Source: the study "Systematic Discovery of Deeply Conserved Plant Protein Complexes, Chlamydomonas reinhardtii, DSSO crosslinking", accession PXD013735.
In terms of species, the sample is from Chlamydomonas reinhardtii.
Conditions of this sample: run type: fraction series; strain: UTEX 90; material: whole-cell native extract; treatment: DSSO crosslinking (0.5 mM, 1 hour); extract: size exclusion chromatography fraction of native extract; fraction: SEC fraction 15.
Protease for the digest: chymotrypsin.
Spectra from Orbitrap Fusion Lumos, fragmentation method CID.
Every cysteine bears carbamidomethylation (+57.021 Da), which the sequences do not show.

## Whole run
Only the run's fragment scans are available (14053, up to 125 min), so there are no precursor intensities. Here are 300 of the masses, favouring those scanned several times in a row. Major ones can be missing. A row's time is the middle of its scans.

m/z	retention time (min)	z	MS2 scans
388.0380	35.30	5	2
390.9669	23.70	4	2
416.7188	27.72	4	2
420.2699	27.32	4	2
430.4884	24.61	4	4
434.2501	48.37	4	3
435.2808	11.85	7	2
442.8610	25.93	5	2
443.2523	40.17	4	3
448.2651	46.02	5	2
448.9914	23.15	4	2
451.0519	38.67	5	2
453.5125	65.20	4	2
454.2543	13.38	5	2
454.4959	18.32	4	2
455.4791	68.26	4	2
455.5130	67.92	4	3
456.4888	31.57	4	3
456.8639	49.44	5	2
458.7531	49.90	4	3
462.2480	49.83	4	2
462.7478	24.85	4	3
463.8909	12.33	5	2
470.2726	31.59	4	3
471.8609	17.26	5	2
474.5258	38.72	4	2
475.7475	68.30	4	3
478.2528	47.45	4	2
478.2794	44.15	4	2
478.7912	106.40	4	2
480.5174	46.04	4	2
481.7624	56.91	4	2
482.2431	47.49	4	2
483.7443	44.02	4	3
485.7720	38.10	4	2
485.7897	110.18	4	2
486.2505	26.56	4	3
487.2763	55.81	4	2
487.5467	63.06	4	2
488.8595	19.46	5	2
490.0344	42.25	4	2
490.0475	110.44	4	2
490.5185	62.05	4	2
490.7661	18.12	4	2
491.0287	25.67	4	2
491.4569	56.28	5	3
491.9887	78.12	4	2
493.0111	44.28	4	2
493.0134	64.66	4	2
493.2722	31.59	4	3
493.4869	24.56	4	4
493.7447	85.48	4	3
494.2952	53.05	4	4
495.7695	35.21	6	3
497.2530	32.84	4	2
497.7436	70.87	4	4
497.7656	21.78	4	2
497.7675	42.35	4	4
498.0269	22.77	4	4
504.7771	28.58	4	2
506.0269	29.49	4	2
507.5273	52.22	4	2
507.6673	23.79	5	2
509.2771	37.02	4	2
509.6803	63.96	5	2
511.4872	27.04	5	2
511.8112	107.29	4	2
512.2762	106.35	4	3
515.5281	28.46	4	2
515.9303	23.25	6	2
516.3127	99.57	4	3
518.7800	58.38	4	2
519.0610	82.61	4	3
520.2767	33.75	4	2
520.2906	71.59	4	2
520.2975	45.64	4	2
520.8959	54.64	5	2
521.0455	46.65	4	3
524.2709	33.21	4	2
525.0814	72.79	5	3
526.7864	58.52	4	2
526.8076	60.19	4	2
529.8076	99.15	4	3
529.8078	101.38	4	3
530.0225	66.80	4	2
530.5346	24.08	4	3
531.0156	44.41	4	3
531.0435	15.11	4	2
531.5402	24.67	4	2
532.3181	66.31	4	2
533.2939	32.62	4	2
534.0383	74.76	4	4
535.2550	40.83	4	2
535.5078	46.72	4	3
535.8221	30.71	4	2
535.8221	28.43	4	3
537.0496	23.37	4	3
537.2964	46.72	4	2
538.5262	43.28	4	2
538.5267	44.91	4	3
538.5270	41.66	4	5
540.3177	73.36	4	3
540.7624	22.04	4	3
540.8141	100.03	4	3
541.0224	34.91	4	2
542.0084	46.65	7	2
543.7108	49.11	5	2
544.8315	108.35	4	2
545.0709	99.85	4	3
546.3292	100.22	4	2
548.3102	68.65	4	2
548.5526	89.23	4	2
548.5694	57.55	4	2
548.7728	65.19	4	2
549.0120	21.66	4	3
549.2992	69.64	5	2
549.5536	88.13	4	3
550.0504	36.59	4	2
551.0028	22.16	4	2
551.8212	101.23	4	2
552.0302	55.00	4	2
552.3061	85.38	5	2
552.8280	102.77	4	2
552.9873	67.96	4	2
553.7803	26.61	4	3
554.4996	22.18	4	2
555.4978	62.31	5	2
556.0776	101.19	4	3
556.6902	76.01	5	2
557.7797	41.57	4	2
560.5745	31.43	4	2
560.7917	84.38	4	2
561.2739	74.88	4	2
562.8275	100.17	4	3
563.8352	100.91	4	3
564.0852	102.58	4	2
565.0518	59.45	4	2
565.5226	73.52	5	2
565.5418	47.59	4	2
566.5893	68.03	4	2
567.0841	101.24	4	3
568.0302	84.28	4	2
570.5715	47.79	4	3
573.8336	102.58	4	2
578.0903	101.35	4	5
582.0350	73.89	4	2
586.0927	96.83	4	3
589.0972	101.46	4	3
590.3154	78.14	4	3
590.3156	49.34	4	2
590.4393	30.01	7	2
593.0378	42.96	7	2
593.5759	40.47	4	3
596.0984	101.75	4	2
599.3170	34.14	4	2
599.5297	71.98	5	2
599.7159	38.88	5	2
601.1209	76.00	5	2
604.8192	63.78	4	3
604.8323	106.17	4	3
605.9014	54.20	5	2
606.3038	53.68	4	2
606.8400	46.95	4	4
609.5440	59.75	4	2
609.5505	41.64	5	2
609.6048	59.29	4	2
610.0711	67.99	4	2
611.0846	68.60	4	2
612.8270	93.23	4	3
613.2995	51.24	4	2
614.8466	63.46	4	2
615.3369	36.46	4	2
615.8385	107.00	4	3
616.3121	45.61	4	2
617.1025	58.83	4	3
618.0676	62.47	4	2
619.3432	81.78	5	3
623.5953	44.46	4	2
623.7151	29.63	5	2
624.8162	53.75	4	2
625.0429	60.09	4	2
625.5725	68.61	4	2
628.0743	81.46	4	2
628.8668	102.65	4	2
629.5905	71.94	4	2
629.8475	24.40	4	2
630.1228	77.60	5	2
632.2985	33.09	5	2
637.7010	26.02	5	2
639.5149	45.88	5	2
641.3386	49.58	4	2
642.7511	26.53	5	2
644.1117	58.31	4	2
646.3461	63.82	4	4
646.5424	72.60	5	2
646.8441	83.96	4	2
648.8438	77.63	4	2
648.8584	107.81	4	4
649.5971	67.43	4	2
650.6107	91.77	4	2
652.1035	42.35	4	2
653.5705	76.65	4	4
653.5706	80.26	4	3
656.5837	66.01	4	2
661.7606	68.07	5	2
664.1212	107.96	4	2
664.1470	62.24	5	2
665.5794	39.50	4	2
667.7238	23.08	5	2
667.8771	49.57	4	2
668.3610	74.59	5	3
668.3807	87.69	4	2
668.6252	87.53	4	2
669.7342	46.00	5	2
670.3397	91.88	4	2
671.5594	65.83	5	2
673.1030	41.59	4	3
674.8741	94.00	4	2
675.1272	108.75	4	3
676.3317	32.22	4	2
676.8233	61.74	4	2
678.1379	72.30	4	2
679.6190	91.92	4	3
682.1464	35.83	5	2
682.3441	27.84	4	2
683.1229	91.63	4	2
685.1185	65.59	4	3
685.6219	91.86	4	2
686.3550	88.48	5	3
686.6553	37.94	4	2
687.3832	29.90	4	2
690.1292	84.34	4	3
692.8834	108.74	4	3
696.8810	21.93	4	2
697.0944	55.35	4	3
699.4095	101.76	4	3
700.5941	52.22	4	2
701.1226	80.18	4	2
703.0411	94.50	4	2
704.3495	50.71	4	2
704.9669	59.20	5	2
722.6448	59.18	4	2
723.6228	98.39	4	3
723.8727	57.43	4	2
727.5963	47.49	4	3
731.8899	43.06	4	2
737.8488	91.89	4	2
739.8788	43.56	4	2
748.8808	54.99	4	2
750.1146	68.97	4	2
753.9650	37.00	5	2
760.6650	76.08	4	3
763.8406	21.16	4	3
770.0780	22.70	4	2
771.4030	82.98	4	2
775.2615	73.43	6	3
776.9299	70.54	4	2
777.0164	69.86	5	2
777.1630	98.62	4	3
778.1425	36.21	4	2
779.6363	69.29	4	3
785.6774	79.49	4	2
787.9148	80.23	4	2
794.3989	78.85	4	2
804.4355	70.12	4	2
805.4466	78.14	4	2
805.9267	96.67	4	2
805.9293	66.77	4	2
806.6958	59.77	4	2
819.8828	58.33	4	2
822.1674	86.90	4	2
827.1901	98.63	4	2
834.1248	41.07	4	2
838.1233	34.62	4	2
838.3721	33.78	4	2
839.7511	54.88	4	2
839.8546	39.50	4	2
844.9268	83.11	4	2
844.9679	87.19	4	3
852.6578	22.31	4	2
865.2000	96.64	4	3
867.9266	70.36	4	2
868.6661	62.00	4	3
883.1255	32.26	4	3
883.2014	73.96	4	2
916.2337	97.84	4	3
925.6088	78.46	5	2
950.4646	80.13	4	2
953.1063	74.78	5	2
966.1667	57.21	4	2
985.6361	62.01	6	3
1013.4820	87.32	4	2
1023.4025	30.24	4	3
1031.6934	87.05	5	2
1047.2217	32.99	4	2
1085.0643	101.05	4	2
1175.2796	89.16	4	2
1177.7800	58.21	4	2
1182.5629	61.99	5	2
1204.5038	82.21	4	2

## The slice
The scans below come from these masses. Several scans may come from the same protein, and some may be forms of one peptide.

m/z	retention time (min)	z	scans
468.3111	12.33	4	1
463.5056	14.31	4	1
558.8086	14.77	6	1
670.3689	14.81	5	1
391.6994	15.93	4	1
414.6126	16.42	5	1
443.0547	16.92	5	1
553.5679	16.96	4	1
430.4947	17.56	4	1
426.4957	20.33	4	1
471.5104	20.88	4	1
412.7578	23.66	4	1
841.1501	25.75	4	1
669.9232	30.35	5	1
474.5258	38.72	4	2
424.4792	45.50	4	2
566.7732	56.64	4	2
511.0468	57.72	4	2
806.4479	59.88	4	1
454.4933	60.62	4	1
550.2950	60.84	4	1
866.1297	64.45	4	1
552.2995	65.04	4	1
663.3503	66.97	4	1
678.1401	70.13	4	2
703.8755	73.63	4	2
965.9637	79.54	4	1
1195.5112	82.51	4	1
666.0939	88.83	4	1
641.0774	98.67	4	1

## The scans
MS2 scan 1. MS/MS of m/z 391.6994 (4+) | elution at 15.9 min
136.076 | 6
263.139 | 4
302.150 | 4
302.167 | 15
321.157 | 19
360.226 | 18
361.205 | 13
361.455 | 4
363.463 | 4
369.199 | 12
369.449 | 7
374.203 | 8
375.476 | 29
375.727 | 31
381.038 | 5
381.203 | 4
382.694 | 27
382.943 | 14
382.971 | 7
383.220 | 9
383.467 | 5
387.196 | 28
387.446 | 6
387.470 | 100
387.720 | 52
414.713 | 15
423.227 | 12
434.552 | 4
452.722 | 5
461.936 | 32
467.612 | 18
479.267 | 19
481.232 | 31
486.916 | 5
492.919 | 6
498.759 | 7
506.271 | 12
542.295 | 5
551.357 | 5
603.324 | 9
Ranking:
1. SGRISHHEGPSRPF (good, 90%)
Protein: Uncharacterized protein (CHLRE_10g452350v5, A8I017)
Interpreted peaks:
m/z 263.139: y2
m/z 506.271: y4
m/z 603.324: y5
m/z 302.167: y5++
m/z 492.919: y13+++
m/z 452.722: b8++
m/z 302.150: b8+++
m/z 481.232: b9++
m/z 321.157: b9+++
m/z 434.552: b12+++
m/z 387.196: parent-H2O++++
m/z 387.446: parent-NH3++++

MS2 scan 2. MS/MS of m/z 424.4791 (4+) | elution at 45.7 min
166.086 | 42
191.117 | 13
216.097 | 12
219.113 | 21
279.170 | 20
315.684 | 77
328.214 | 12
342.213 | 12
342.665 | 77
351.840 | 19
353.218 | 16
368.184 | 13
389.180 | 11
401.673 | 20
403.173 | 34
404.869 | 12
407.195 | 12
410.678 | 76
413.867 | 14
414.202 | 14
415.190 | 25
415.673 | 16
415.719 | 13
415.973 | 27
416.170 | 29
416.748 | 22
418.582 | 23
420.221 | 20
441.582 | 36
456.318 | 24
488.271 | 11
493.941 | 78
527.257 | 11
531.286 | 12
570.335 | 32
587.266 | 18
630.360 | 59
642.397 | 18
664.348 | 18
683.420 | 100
Ranking:
1. SQDASRAHVTWPKVL (tentative, 60%)
Protein: Serine hydroxymethyltransferase (shmt, Q8W4V3), if the peptide is right
Interpreted peaks:
m/z 456.318: y4
m/z 642.397: y5
m/z 493.941: y13+++
m/z 216.097: b2
m/z 527.257: b10++
m/z 351.840: b10+++
m/z 413.867: b11+++
m/z 420.221: parent-NH3++++
m/z 414.202: b11+++ isotope

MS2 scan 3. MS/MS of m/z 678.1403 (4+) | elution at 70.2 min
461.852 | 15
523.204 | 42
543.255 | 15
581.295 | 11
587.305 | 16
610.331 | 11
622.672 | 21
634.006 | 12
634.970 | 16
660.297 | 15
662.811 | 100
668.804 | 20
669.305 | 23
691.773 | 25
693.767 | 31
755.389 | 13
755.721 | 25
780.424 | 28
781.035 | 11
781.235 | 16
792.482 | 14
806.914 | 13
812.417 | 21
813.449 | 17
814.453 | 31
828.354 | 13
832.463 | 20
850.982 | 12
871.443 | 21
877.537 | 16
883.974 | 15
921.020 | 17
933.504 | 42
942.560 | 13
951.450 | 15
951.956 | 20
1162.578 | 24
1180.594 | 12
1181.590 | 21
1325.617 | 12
Ranking:
1. ARELQQTEGITAAKAAKIAAQRITGL (tentative, 60%)
Protein: DEAD-box ATP-dependent RNA helicase 28 (CHLRE_10g420900v5, A0A2K3D959), if the peptide is right
Interpreted peaks:
m/z 942.560: y9
m/z 792.482: y16++
m/z 877.537: y18++
m/z 581.295: b5-NH3

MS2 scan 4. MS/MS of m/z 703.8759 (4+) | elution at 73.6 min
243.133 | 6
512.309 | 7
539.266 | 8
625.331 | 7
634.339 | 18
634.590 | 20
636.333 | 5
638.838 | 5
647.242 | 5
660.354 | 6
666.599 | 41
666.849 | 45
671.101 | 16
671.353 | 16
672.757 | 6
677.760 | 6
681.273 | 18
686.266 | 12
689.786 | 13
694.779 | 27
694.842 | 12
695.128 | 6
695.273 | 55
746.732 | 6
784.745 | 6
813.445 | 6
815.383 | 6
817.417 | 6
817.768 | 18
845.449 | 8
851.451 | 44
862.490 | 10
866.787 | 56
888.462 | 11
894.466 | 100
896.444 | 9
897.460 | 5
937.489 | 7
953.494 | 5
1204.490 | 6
Ranking:
1. TLCVADSDKADKLKQSLPPGLNVTEL (good, 90%)
Protein: 60S ribosomal protein L38 (CHLRE_07g325746v5, Q8GUQ9)
Interpreted peaks:
m/z 813.445: y23+++
m/z 866.787: y24+++
m/z 937.489: b17++
m/z 625.331: b17+++
m/z 746.732: b21+++
m/z 784.745: b22+++
m/z 817.768: b23+++
m/z 851.451: b24+++
m/z 894.466: b25+++
m/z 243.133: y2-H2O

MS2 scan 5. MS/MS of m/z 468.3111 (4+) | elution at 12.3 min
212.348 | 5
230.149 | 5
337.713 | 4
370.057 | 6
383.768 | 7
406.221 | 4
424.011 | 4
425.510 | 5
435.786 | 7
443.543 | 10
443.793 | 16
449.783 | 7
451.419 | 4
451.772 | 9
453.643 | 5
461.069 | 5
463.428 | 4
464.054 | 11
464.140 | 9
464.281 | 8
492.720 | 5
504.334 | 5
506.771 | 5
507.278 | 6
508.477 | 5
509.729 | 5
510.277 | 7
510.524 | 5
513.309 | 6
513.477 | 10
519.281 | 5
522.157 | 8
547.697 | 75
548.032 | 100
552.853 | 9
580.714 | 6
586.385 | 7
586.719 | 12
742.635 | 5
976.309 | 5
Ranking: unassigned

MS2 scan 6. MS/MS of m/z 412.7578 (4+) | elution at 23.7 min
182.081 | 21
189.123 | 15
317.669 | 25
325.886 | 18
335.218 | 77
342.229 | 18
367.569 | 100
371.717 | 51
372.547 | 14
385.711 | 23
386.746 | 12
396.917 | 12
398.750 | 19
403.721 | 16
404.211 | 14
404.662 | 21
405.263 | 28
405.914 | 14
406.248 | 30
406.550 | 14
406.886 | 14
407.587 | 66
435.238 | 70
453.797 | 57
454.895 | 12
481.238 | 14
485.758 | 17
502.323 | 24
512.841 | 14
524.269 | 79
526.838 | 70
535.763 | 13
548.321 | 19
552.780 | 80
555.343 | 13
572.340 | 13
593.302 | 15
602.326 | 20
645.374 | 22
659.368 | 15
Ranking:
1. KPRKPVTVPPLM(+15.99)RL (good, 90%)
Protein: methionine synthase (CHLRE_06g250902v5, A0A2K3DLZ7)
Interpreted peaks:
m/z 435.238: y3
m/z 548.321: y4
m/z 645.374: y5
m/z 371.717: y6++
m/z 453.797: b8++
m/z 502.323: b9++
m/z 335.218: b9+++
m/z 367.569: b10+++
m/z 405.263: b11+++

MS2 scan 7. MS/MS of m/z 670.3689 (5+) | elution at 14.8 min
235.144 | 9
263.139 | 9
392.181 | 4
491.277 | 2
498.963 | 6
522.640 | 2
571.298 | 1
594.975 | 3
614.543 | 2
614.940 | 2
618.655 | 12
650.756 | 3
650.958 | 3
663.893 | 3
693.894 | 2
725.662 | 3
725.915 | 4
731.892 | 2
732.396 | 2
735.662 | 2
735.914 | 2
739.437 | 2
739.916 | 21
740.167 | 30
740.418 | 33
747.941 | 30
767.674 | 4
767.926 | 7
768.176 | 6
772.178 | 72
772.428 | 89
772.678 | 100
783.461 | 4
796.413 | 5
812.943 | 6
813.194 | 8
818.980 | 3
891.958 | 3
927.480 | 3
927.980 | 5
Ranking:
1. VYEGGAPAGAPKKSGGAAAAAAPAPAAEAGGKGKKGKK (tentative, 60%)
Protein: Uncharacterized protein (CHLRE_06g273600v5, A8HVK4), if the peptide is right
Interpreted peaks:
m/z 663.893: y14++
m/z 747.941: y16++
m/z 498.963: y16+++
m/z 783.461: y17++
m/z 522.640: y17+++
m/z 818.980: y18++
m/z 263.139: b2
m/z 392.181: b3
m/z 571.298: b20+++
m/z 891.958: b21++
m/z 594.975: b21+++
m/z 927.480: b22++
m/z 618.655: b22+++
m/z 235.144: a2
m/z 927.980: b22++ isotope

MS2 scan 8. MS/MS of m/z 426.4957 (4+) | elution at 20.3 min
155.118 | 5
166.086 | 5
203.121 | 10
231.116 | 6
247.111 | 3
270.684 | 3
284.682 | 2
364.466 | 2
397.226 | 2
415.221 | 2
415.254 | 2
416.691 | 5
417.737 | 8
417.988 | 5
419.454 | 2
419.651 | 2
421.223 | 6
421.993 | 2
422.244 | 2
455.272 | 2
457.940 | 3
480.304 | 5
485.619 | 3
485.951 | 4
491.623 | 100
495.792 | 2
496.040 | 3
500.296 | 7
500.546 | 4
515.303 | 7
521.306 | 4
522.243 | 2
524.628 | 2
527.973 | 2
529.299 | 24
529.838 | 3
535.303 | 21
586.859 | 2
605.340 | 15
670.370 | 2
Ranking:
1. VMTQANVSRSKAVKAL (firm, 99%)
Protein: NAC-A/B domain-containing protein (CHLRE_15g635600v5, A0A2K3CWF7)
Interpreted peaks:
m/z 480.304: y9++
m/z 529.838: y10++
m/z 586.859: y11++
m/z 415.254: y12+++
m/z 457.940: y13+++
m/z 491.623: y14+++
m/z 535.303: y15+++
m/z 231.116: b2
m/z 524.628: b15+++
m/z 203.121: a2
m/z 421.993: parent-H2O++++
m/z 422.244: parent-NH3++++

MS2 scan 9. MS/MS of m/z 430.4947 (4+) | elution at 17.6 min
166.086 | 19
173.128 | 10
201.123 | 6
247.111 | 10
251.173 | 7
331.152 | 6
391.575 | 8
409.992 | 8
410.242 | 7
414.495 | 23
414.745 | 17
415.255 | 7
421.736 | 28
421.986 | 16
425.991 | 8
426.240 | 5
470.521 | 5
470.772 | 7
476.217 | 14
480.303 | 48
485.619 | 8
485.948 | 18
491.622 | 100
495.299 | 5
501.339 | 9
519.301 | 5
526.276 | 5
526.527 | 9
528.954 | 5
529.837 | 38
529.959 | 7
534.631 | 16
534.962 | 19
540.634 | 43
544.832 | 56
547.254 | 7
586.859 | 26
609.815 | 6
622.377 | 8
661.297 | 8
Compared with scan 8, the neutral mass is about 16.00 Da heavier. Shared peaks include scan 8's y9++, y10++, y11++, y12+++ and y14+++. Moved by the same mass, divided by the ion's charge: that scan's b2 to 247.111, b15+++ to 529.959, y15+++ to 540.634.
Ranking:
1. VM(+15.99)TQANVSRSKAVKAL (firm, 99%)
Protein: NAC-A/B domain-containing protein (CHLRE_15g635600v5, A0A2K3CWF7)
Interpreted peaks:
m/z 501.339: y5
m/z 251.173: y5++
m/z 480.303: y9++
m/z 529.837: y10++
m/z 586.859: y11++
m/z 391.575: y11+++
m/z 622.377: y12++
m/z 415.255: y12+++
m/z 491.622: y14+++
m/z 540.634: y15+++
m/z 247.111: b2
m/z 476.217: b4
m/z 547.254: b5
m/z 661.297: b6
m/z 609.815: b11++
m/z 529.959: b15+++
m/z 414.495: parent-CH4SO++++
m/z 425.991: parent-H2O++++
m/z 426.240: parent-NH3++++
m/z 414.745: parent-CH4SO++++ isotope

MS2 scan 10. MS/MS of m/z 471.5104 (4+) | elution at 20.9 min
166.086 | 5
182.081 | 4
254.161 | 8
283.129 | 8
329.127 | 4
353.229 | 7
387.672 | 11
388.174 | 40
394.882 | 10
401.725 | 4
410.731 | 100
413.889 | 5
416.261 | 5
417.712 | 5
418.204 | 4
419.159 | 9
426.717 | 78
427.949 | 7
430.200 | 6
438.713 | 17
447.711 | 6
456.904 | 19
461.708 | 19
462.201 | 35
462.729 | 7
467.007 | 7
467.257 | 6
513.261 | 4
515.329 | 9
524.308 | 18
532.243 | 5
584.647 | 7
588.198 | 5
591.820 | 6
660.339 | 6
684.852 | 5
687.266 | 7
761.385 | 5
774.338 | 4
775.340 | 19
Ranking:
1. RVRREELGGEGEVRQL (good, 90%)
Protein: V-SNARE coiled-coil homology domain-containing protein (CHLRE_12g558250v5, A0A2K3D5P0)
Interpreted peaks:
m/z 416.261: y3
m/z 515.329: y4
m/z 591.820: b10++
m/z 394.882: b10+++
m/z 413.889: b11+++
m/z 684.852: b12++
m/z 456.904: b12+++
m/z 584.647: b15+++
m/z 467.007: parent-H2O++++
m/z 467.257: parent-NH3++++

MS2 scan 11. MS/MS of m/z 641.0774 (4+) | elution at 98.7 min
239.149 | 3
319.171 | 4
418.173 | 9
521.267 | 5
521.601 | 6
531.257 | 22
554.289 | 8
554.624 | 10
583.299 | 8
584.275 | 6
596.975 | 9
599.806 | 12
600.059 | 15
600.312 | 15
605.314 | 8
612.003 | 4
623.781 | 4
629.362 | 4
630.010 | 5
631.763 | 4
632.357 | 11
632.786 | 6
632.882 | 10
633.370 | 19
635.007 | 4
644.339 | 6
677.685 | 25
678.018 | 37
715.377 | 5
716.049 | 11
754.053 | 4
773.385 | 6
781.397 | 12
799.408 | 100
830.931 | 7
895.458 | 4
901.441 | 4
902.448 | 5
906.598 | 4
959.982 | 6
Ranking:
1. FERDLKAGTITEAEVQELIDHF (good, 90%)
Protein: formate C-acetyltransferase (pfl, Q1RS83)
Interpreted peaks:
m/z 418.173: y3
m/z 531.257: y4
m/z 644.339: y5
m/z 773.385: y6
m/z 901.441: y7
m/z 781.397: b14++
m/z 521.267: b14+++
m/z 830.931: b15++
m/z 554.289: b15+++
m/z 596.975: b16+++
m/z 677.685: b18+++
m/z 715.377: b19+++
m/z 799.408: b21+++
m/z 521.601: b14+++ isotope
m/z 554.624: b15+++ isotope
m/z 678.018: b18+++ isotope

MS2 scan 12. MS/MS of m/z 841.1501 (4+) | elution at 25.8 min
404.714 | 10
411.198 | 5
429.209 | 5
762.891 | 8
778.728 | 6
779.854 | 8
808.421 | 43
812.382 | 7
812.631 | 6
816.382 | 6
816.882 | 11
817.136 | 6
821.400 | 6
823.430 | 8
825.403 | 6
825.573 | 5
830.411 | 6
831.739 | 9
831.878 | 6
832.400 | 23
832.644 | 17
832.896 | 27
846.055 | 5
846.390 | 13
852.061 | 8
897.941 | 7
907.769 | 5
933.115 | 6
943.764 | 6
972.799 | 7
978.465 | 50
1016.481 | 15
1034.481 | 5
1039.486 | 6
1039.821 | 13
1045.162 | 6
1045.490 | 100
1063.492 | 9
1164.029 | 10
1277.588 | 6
Ranking:
1. VQSNPDEVCPAGWKPGDKTM(+15.99)KPDPKGSKEY (tentative, 60%)
Protein: Peroxiredoxin (thioredoxin peroxidase, Q9FE86), if the peptide is right
Interpreted peaks:
m/z 808.421: y7
m/z 404.714: y7++
m/z 762.891: y13++
m/z 831.739: y22+++
m/z 907.769: y24+++
m/z 978.465: y26+++
m/z 1016.481: y27+++
m/z 1045.490: y28+++
m/z 816.382: y29++++
m/z 429.209: b4
m/z 1277.588: b23++
m/z 852.061: b23+++
m/z 411.198: b4-H2O

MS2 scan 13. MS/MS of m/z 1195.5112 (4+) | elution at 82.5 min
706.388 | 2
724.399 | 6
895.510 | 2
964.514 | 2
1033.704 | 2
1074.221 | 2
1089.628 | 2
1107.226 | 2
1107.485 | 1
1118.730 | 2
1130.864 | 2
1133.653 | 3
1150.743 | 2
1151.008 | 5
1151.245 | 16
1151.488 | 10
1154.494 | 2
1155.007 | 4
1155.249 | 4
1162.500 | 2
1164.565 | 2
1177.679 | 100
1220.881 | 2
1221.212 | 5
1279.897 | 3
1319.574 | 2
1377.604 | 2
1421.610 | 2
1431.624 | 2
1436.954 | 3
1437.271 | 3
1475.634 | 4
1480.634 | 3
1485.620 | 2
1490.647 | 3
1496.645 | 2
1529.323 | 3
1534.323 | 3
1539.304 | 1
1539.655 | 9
Ranking: no reliable match

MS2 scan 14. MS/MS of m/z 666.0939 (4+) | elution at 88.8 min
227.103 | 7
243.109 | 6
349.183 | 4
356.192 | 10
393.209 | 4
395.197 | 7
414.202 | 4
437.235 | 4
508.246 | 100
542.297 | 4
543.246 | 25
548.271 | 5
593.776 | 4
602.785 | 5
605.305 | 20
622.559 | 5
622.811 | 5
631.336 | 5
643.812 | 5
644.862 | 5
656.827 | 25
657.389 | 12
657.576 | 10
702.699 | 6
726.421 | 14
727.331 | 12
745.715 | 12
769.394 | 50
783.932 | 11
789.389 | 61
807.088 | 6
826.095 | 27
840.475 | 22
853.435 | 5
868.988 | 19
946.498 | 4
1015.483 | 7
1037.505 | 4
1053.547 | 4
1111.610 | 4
Ranking:
1. NAGLAEVDPDLFDIIEKEKNRQF (good, 90%)
Protein: Serine hydroxymethyltransferase (shmt, Q8W4V3)
Interpreted peaks:
m/z 946.498: y15++
m/z 631.336: y15+++
m/z 1053.547: y17++
m/z 702.699: y17+++
m/z 745.715: y18+++
m/z 769.394: y19+++
m/z 807.088: y20+++
m/z 826.095: y21+++
m/z 243.109: b3
m/z 356.192: b4

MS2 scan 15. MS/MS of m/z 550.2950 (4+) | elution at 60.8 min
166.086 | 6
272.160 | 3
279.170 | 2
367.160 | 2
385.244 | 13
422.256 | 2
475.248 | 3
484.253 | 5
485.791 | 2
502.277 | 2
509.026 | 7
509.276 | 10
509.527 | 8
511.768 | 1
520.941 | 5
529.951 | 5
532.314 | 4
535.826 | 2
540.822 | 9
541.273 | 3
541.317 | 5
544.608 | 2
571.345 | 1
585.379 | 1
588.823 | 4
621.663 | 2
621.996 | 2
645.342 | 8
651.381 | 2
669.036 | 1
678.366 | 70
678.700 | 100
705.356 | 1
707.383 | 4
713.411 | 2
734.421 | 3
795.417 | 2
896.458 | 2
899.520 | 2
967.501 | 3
Ranking: unknown

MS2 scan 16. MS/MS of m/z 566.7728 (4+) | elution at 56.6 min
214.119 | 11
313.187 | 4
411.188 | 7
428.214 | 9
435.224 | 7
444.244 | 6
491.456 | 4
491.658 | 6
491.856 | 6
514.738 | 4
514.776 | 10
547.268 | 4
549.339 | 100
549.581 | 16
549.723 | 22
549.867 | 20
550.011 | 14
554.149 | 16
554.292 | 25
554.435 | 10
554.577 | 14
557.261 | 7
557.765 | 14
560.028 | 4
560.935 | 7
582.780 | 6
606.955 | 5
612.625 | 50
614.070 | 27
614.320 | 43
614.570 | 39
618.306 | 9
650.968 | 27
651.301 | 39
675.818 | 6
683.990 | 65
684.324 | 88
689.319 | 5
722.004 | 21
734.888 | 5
Ranking:
1. VNVDPEKMDAAIRENDGKDF as its M+1 isotope (good, 90%)
Protein: Uncharacterized protein (CHLRE_02g079400v5, A8IAJ4)
Interpreted peaks:
m/z 547.268: y9++
m/z 618.306: y11++
m/z 675.818: y12++
m/z 612.625: y16+++
m/z 650.968: y17+++
m/z 683.990: y18+++
m/z 722.004: y19+++
m/z 214.119: b2
m/z 313.187: b3
m/z 428.214: b4
m/z 514.738: b9++
m/z 411.188: b4-NH3
m/z 651.301: y17+++ isotope
m/z 684.324: y18+++ isotope

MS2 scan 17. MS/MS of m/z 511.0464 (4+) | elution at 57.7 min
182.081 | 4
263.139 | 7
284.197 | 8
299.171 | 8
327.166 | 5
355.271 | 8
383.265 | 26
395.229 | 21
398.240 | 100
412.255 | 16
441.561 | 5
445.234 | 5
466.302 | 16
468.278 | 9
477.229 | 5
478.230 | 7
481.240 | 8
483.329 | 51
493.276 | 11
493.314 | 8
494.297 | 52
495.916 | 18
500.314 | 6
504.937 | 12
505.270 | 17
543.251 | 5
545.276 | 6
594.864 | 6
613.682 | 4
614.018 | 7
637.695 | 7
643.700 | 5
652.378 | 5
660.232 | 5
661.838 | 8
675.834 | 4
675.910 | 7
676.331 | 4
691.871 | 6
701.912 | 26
Ranking: unidentified

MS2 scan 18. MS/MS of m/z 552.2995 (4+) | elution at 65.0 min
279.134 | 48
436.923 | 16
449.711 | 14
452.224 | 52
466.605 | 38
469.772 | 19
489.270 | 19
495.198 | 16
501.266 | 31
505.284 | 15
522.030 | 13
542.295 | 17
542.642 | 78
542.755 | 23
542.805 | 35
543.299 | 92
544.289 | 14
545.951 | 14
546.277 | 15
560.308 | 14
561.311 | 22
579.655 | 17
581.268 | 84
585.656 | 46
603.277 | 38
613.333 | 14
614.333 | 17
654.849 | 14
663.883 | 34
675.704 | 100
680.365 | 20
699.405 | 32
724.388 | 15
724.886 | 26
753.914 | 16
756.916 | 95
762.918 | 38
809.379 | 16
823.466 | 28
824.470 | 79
Ranking:
1. KVLDKTGDGVVTLADLENRY (good, 90%)
Protein: EF-hand domain-containing protein (CHLRE_03g197500v5, A0A2K3DYQ5)
Interpreted peaks:
m/z 452.224: y3
m/z 581.268: y4
m/z 809.379: y6
m/z 663.883: b13++
m/z 699.405: b14++
m/z 466.605: b14+++
m/z 756.916: b15++
m/z 542.642: b16+++
m/z 585.656: b17+++
m/z 675.704: b19+++

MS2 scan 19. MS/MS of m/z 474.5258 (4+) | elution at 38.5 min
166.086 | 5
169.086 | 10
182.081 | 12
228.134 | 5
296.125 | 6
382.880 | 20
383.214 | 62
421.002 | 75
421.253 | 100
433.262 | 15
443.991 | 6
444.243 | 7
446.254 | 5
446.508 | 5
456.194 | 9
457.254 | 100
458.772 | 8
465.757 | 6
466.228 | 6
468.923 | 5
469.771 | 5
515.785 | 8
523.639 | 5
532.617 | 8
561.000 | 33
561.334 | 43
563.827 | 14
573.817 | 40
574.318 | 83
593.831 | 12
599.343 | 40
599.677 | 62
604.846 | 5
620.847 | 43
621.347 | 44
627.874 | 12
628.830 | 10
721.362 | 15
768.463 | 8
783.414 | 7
Ranking:
1. VDLRPKGVDGSRVERVL (good, 90%)
Protein: Serine hydroxymethyltransferase (shmt, Q8W4V3)
Interpreted peaks:
m/z 515.785: y9++
m/z 593.831: y11++
m/z 561.000: y15+++
m/z 421.002: y15++++
m/z 599.343: y16+++
m/z 433.262: b8++
m/z 421.253: y7-NH3++
m/z 561.334: y15+++ isotope
m/z 599.677: y16+++ isotope

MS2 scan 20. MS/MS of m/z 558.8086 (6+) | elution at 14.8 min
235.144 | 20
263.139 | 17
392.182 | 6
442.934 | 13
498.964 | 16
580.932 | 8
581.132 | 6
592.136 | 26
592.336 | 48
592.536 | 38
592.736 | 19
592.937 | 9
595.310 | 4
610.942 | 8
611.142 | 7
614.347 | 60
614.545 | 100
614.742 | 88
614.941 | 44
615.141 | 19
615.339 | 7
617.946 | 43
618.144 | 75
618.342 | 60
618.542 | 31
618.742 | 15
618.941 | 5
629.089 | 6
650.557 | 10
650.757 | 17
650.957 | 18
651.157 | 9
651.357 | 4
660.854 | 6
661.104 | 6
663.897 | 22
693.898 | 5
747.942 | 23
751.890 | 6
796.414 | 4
Ranking:
1. VYEGGAPAGAPKKSGGAAAAAAPAPAAEAGGKGKKGKK (tentative, 60%)
Protein: Uncharacterized protein (CHLRE_06g273600v5, A8HVK4), if the peptide is right
Interpreted peaks:
m/z 663.897: y14++
m/z 442.934: y14+++
m/z 747.942: y16++
m/z 498.964: y16+++
m/z 263.139: b2
m/z 392.182: b3
m/z 235.144: a2

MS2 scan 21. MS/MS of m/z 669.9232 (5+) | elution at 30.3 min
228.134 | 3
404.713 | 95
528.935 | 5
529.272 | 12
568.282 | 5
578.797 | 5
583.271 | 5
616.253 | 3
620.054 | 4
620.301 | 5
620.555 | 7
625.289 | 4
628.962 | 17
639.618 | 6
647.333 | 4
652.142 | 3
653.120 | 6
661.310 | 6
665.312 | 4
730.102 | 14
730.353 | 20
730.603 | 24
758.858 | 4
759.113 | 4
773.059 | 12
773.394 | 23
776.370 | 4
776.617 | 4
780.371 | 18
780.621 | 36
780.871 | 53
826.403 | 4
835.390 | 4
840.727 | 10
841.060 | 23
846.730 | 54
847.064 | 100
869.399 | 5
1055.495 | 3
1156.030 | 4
Ranking:
1. VQSNPDEVCPAGWKPGDKTMKPDPKGSKEY (tentative, 60%)
Protein: Peroxiredoxin (thioredoxin peroxidase, Q9FE86), if the peptide is right
Interpreted peaks:
m/z 583.271: y5
m/z 404.713: y7++
m/z 773.059: y21+++
m/z 826.403: y22+++
m/z 228.134: b2
m/z 869.399: b8
m/z 846.730: b23+++
m/z 773.394: y21+++ isotope
m/z 847.064: b23+++ isotope

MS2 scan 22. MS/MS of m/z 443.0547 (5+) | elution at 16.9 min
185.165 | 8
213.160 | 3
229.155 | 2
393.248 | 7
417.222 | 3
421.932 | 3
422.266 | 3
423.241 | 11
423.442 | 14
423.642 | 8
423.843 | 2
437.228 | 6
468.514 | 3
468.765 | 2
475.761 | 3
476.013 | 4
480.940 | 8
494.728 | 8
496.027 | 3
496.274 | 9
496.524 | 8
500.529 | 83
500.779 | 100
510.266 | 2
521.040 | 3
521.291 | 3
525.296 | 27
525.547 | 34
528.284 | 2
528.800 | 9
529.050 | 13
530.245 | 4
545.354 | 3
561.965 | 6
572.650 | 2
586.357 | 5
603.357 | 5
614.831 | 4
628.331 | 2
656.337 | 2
Ranking:
1. LVQRPKTARDFQPANKRSV (tentative, 60%)
Protein: Ribulose bisphosphate carboxylase small subunit, chloroplastic 1 (RBCS1, P00873), if the peptide is right
Interpreted peaks:
m/z 603.357: y5
m/z 213.160: b2
m/z 480.940: b12+++
m/z 185.165: a2

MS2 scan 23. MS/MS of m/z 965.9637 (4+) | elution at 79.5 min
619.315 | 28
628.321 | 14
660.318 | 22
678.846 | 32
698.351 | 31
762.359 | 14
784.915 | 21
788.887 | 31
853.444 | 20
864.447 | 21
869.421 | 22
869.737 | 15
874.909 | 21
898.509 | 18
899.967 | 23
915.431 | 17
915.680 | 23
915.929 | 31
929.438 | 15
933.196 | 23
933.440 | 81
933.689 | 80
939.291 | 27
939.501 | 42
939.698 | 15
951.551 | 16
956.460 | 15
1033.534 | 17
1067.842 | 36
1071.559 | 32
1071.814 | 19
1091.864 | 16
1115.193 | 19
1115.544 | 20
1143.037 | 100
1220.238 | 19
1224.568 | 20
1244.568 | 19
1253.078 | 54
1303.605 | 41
Ranking:
1. QILCPQTIDSVTGYPM(+15.99)DDPRCNVPRATVAAGEEAL (tentative, 60%)
Protein: Autolysin (P31178), if the peptide is right
Interpreted peaks:
m/z 660.318: y7
m/z 1143.037: y21++
m/z 762.359: y21+++
m/z 1224.568: y22++
m/z 1253.078: y23++
m/z 1303.605: y24++
m/z 1067.842: b28+++
m/z 1115.193: b30+++
m/z 1220.238: b33+++
m/z 1244.568: y23-NH3++

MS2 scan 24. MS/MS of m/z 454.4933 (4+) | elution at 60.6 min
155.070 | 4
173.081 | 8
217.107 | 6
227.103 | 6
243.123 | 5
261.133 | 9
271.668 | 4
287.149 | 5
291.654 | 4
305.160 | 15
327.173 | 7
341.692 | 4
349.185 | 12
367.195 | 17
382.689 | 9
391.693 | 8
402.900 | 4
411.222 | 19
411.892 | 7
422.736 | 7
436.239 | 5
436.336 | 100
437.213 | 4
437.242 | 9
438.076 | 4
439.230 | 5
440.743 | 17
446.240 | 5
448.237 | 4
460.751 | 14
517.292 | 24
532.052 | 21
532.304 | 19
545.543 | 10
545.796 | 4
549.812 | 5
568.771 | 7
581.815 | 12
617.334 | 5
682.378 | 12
Ranking:
1. NRPVDAELAREIREF (good, 90%)
Protein: MGS-like domain-containing protein (CHLRE_12g537581v5, A0A2K3D597)
Interpreted peaks:
m/z 460.751: y7++
m/z 517.292: y8++
m/z 581.815: y9++
m/z 617.334: y10++
m/z 411.892: y10+++
m/z 291.654: b5++
m/z 327.173: b6++
m/z 391.693: b7++
m/z 448.237: b8++
m/z 382.689: b7-H2O++
m/z 439.230: b8-H2O++

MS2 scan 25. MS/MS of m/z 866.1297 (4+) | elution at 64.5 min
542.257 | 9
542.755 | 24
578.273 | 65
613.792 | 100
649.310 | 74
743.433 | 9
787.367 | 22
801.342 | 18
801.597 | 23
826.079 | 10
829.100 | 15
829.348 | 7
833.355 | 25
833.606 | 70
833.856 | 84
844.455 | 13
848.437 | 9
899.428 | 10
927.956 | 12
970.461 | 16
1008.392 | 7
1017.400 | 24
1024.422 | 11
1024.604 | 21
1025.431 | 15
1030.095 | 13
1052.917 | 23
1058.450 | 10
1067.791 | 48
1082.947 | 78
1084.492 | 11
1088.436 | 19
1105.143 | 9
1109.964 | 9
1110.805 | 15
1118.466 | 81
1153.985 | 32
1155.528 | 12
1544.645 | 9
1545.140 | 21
Ranking:
1. AGEGVQGSAAAAGGAAADDDDEEVDDSGVEQKDIEL (good, 90%)
Protein: NAC-A/B domain-containing protein (CHLRE_15g635600v5, A0A2K3CWF7)
Interpreted peaks:
m/z 1025.431: y18++
m/z 1082.947: y19++
m/z 1118.466: y20++
m/z 1153.985: y21++
m/z 542.257: b6
m/z 899.428: b11
m/z 970.461: b12
m/z 1084.492: b14
m/z 1155.528: b15
m/z 1544.645: b33++
m/z 1109.964: y20-NH3++
m/z 1545.140: b33++ isotope

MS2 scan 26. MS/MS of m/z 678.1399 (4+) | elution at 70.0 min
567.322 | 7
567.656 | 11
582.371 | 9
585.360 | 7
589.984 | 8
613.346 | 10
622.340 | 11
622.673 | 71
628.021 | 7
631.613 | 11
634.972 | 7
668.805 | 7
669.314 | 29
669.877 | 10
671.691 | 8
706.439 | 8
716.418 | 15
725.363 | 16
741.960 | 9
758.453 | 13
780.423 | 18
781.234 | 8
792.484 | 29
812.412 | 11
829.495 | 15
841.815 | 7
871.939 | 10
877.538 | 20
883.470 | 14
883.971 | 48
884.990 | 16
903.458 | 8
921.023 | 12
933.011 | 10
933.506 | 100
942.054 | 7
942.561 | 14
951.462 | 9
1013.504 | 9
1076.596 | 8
Ranking:
1. ARELQQTEGITAAKAAKIAAQRITGL (good, 90%)
Protein: DEAD-box ATP-dependent RNA helicase 28 (CHLRE_10g420900v5, A0A2K3D959)
Interpreted peaks:
m/z 758.453: y7
m/z 829.495: y8
m/z 942.561: y9
m/z 706.439: y14++
m/z 741.960: y15++
m/z 792.484: y16++
m/z 877.538: y18++
m/z 585.360: y18+++
m/z 942.054: y19++
m/z 1013.504: b9

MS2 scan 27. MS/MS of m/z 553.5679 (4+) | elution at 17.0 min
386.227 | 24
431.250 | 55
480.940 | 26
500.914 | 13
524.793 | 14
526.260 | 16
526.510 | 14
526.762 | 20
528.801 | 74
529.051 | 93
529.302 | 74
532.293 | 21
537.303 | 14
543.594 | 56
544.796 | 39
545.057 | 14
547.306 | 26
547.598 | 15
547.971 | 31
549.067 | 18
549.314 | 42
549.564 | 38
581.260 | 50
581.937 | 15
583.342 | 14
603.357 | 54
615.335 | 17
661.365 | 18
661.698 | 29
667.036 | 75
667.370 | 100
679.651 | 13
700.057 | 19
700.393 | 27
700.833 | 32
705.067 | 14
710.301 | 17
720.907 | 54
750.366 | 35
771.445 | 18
Ranking:
1. LVQRPKTARDFQPANKRSV (good, 90%)
Protein: Ribulose bisphosphate carboxylase small subunit, chloroplastic 1 (RBCS1, P00873)
Interpreted peaks:
m/z 603.357: y5
m/z 771.445: y7
m/z 386.227: y7++
m/z 667.036: y17+++
m/z 700.057: y18+++
m/z 583.342: b10++
m/z 720.907: b12++
m/z 480.940: b12+++
m/z 549.067: parent-H2O++++
m/z 549.314: parent-NH3++++
m/z 549.564: parent-NH3++++ isotope
m/z 667.370: y17+++ isotope
m/z 700.393: y18+++ isotope

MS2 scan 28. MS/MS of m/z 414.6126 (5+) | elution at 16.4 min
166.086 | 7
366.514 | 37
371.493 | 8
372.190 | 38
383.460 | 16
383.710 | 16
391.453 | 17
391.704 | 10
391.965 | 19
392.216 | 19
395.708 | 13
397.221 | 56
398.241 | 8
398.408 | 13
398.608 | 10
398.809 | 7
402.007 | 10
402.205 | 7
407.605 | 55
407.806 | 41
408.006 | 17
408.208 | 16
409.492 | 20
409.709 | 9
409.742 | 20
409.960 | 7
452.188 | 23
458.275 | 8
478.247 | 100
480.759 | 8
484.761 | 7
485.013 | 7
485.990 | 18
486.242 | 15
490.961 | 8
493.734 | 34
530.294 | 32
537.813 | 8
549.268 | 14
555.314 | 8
Ranking: unidentified

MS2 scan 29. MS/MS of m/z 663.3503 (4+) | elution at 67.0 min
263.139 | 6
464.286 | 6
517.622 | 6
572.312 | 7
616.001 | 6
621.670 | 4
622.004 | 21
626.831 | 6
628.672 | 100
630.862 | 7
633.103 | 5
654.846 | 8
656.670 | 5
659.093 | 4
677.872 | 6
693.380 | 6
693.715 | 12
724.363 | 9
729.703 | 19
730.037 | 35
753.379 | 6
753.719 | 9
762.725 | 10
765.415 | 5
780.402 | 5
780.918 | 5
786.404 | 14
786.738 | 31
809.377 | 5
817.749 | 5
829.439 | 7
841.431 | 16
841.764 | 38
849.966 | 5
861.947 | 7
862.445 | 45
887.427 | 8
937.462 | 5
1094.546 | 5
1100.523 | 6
Ranking:
1. KAEEDALRAELKPVYGDSVDVAKF (good, 90%)
Protein: ATP syntase-associated protein ASA1 (Asa1, Q85KI7)
Interpreted peaks:
m/z 464.286: y4
m/z 765.415: y7
m/z 937.462: y9
m/z 1100.523: y10
m/z 693.380: y19+++
m/z 817.749: y22+++
m/z 841.431: y23+++
m/z 677.872: b12++
m/z 517.622: b14+++
m/z 729.703: b20+++
m/z 762.725: b21+++
m/z 786.404: b22+++
m/z 659.093: parent-NH3++++
m/z 693.715: y19+++ isotope
m/z 730.037: b20+++ isotope
m/z 786.738: b22+++ isotope
m/z 841.764: y23+++ isotope

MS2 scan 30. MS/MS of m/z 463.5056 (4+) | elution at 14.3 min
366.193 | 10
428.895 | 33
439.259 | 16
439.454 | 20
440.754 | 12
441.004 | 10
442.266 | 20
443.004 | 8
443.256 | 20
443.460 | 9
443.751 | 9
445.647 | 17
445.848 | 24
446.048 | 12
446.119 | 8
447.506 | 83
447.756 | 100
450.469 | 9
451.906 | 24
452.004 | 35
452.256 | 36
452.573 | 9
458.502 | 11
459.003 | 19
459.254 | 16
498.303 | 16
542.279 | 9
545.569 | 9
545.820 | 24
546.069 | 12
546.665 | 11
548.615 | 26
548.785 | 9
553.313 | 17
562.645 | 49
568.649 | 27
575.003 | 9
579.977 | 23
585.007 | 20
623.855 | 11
Ranking:
1. ILRDKETRKNRGM(+15.99)AF (good, 90%)
Protein: Uncharacterized protein (CHLRE_02g079400v5, A8IAJ4)
Interpreted peaks:
m/z 548.785: y9++
m/z 366.193: y9+++
m/z 451.906: y11+++
m/z 542.279: y13+++
m/z 579.977: y14+++
m/z 498.303: b4
m/z 562.645: b14+++
m/z 447.506: parent-CH4SO++++
m/z 459.003: parent-H2O++++
m/z 447.756: parent-CH4SO++++ isotope
m/z 459.254: parent-H2O++++ isotope

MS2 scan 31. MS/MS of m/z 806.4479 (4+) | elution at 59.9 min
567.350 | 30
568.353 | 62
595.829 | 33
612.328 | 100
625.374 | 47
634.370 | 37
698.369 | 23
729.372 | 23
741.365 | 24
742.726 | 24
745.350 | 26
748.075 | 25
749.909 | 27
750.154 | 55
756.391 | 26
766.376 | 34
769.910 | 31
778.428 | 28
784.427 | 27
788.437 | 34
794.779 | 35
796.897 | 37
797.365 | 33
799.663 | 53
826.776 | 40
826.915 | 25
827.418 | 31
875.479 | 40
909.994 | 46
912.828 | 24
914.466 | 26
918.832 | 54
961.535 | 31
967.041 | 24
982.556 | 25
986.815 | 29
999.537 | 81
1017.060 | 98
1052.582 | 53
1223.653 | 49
Ranking:
1. IIDKEGVVQHATINNLAFGRSVDETKRVL (good, 90%)
Protein: Peroxiredoxin (thioredoxin peroxidase, Q9FE86)
Interpreted peaks:
m/z 909.994: y16++
m/z 1017.060: y18++
m/z 1052.582: y19++
m/z 875.479: y24+++
m/z 999.537: y27+++
m/z 982.556: b9
m/z 595.829: b11++
m/z 788.437: b22+++
m/z 826.776: b23+++

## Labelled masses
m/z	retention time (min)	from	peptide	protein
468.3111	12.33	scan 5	unassigned	-
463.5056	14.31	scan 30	ILRDKETRKNRGM(+15.99)AF	Uncharacterized protein (A8IAJ4)
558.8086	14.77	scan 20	VYEGGAPAGAPKKSGGAAAAAAPAPAAEAGGKGKKGKK (uncertain)	Uncharacterized protein (A8HVK4), if the peptide is right
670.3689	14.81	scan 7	VYEGGAPAGAPKKSGGAAAAAAPAPAAEAGGKGKKGKK (uncertain)	Uncharacterized protein (A8HVK4), if the peptide is right
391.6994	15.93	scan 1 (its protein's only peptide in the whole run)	SGRISHHEGPSRPF	Uncharacterized protein (A8I017) (rests on one peptide)
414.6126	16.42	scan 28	unassigned	-
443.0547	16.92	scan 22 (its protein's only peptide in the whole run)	LVQRPKTARDFQPANKRSV (uncertain)	RBCS1, if the peptide is right (rests on one peptide)
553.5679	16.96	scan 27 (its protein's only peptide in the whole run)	LVQRPKTARDFQPANKRSV	RBCS1 (rests on one peptide)
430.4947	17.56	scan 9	VM(+15.99)TQANVSRSKAVKAL	NAC-A/B domain-containing protein (A0A2K3CWF7)
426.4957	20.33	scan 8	VMTQANVSRSKAVKAL	NAC-A/B domain-containing protein (A0A2K3CWF7)
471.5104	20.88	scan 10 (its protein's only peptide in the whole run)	RVRREELGGEGEVRQL	V-SNARE coiled-coil homology domain-containing protein (A0A2K3D5P0) (rests on one peptide)
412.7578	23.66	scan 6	KPRKPVTVPPLM(+15.99)RL	methionine synthase (A0A2K3DLZ7)
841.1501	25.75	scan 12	VQSNPDEVCPAGWKPGDKTM(+15.99)KPDPKGSKEY (uncertain)	thioredoxin peroxidase, if the peptide is right
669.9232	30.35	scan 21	VQSNPDEVCPAGWKPGDKTMKPDPKGSKEY (uncertain)	thioredoxin peroxidase, if the peptide is right
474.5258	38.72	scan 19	VDLRPKGVDGSRVERVL	shmt
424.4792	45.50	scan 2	SQDASRAHVTWPKVL (uncertain)	shmt, if the peptide is right
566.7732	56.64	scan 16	VNVDPEKMDAAIRENDGKDF as its M+1 isotope	Uncharacterized protein (A8IAJ4)
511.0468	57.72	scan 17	unassigned	-
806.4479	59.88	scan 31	IIDKEGVVQHATINNLAFGRSVDETKRVL	thioredoxin peroxidase
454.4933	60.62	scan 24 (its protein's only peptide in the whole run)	NRPVDAELAREIREF	MGS-like domain-containing protein (A0A2K3D597) (rests on one peptide)
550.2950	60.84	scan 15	unassigned	-
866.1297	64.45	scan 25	AGEGVQGSAAAAGGAAADDDDEEVDDSGVEQKDIEL	NAC-A/B domain-containing protein (A0A2K3CWF7)
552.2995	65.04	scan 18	KVLDKTGDGVVTLADLENRY	EF-hand domain-containing protein (A0A2K3DYQ5)
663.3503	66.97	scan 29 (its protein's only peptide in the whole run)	KAEEDALRAELKPVYGDSVDVAKF	Asa1 (rests on one peptide)
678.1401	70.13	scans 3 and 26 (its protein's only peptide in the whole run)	ARELQQTEGITAAKAAKIAAQRITGL	DEAD-box ATP-dependent RNA helicase 28 (A0A2K3D959) (rests on one peptide)
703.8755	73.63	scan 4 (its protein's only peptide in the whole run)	TLCVADSDKADKLKQSLPPGLNVTEL	60S ribosomal protein L38 (Q8GUQ9) (rests on one peptide)
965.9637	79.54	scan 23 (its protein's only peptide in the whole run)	QILCPQTIDSVTGYPM(+15.99)DDPRCNVPRATVAAGEEAL (uncertain)	Autolysin (P31178), if the peptide is right (rests on one peptide)
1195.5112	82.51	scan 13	unassigned	-
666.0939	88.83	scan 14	NAGLAEVDPDLFDIIEKEKNRQF	shmt
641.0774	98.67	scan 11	FERDLKAGTITEAEVQELIDHF	pfl

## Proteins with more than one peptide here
- Scans 8, 9 and 25: 2 peptides of NAC-A/B domain-containing protein (CHLRE_15g635600v5, A0A2K3CWF7). These scans cover residues 134-185 of its 201 residues.
- Scans 14 and 19: 2 peptides of Serine hydroxymethyltransferase (shmt, Q8W4V3). These scans cover residues 58-80 and 396-412 of its 520 residues. Scan 2 may belong here too.
- Scans 16 and 30: 2 peptides of Uncharacterized protein (CHLRE_02g079400v5, A8IAJ4). These scans cover residues 78-112 of its 146 residues.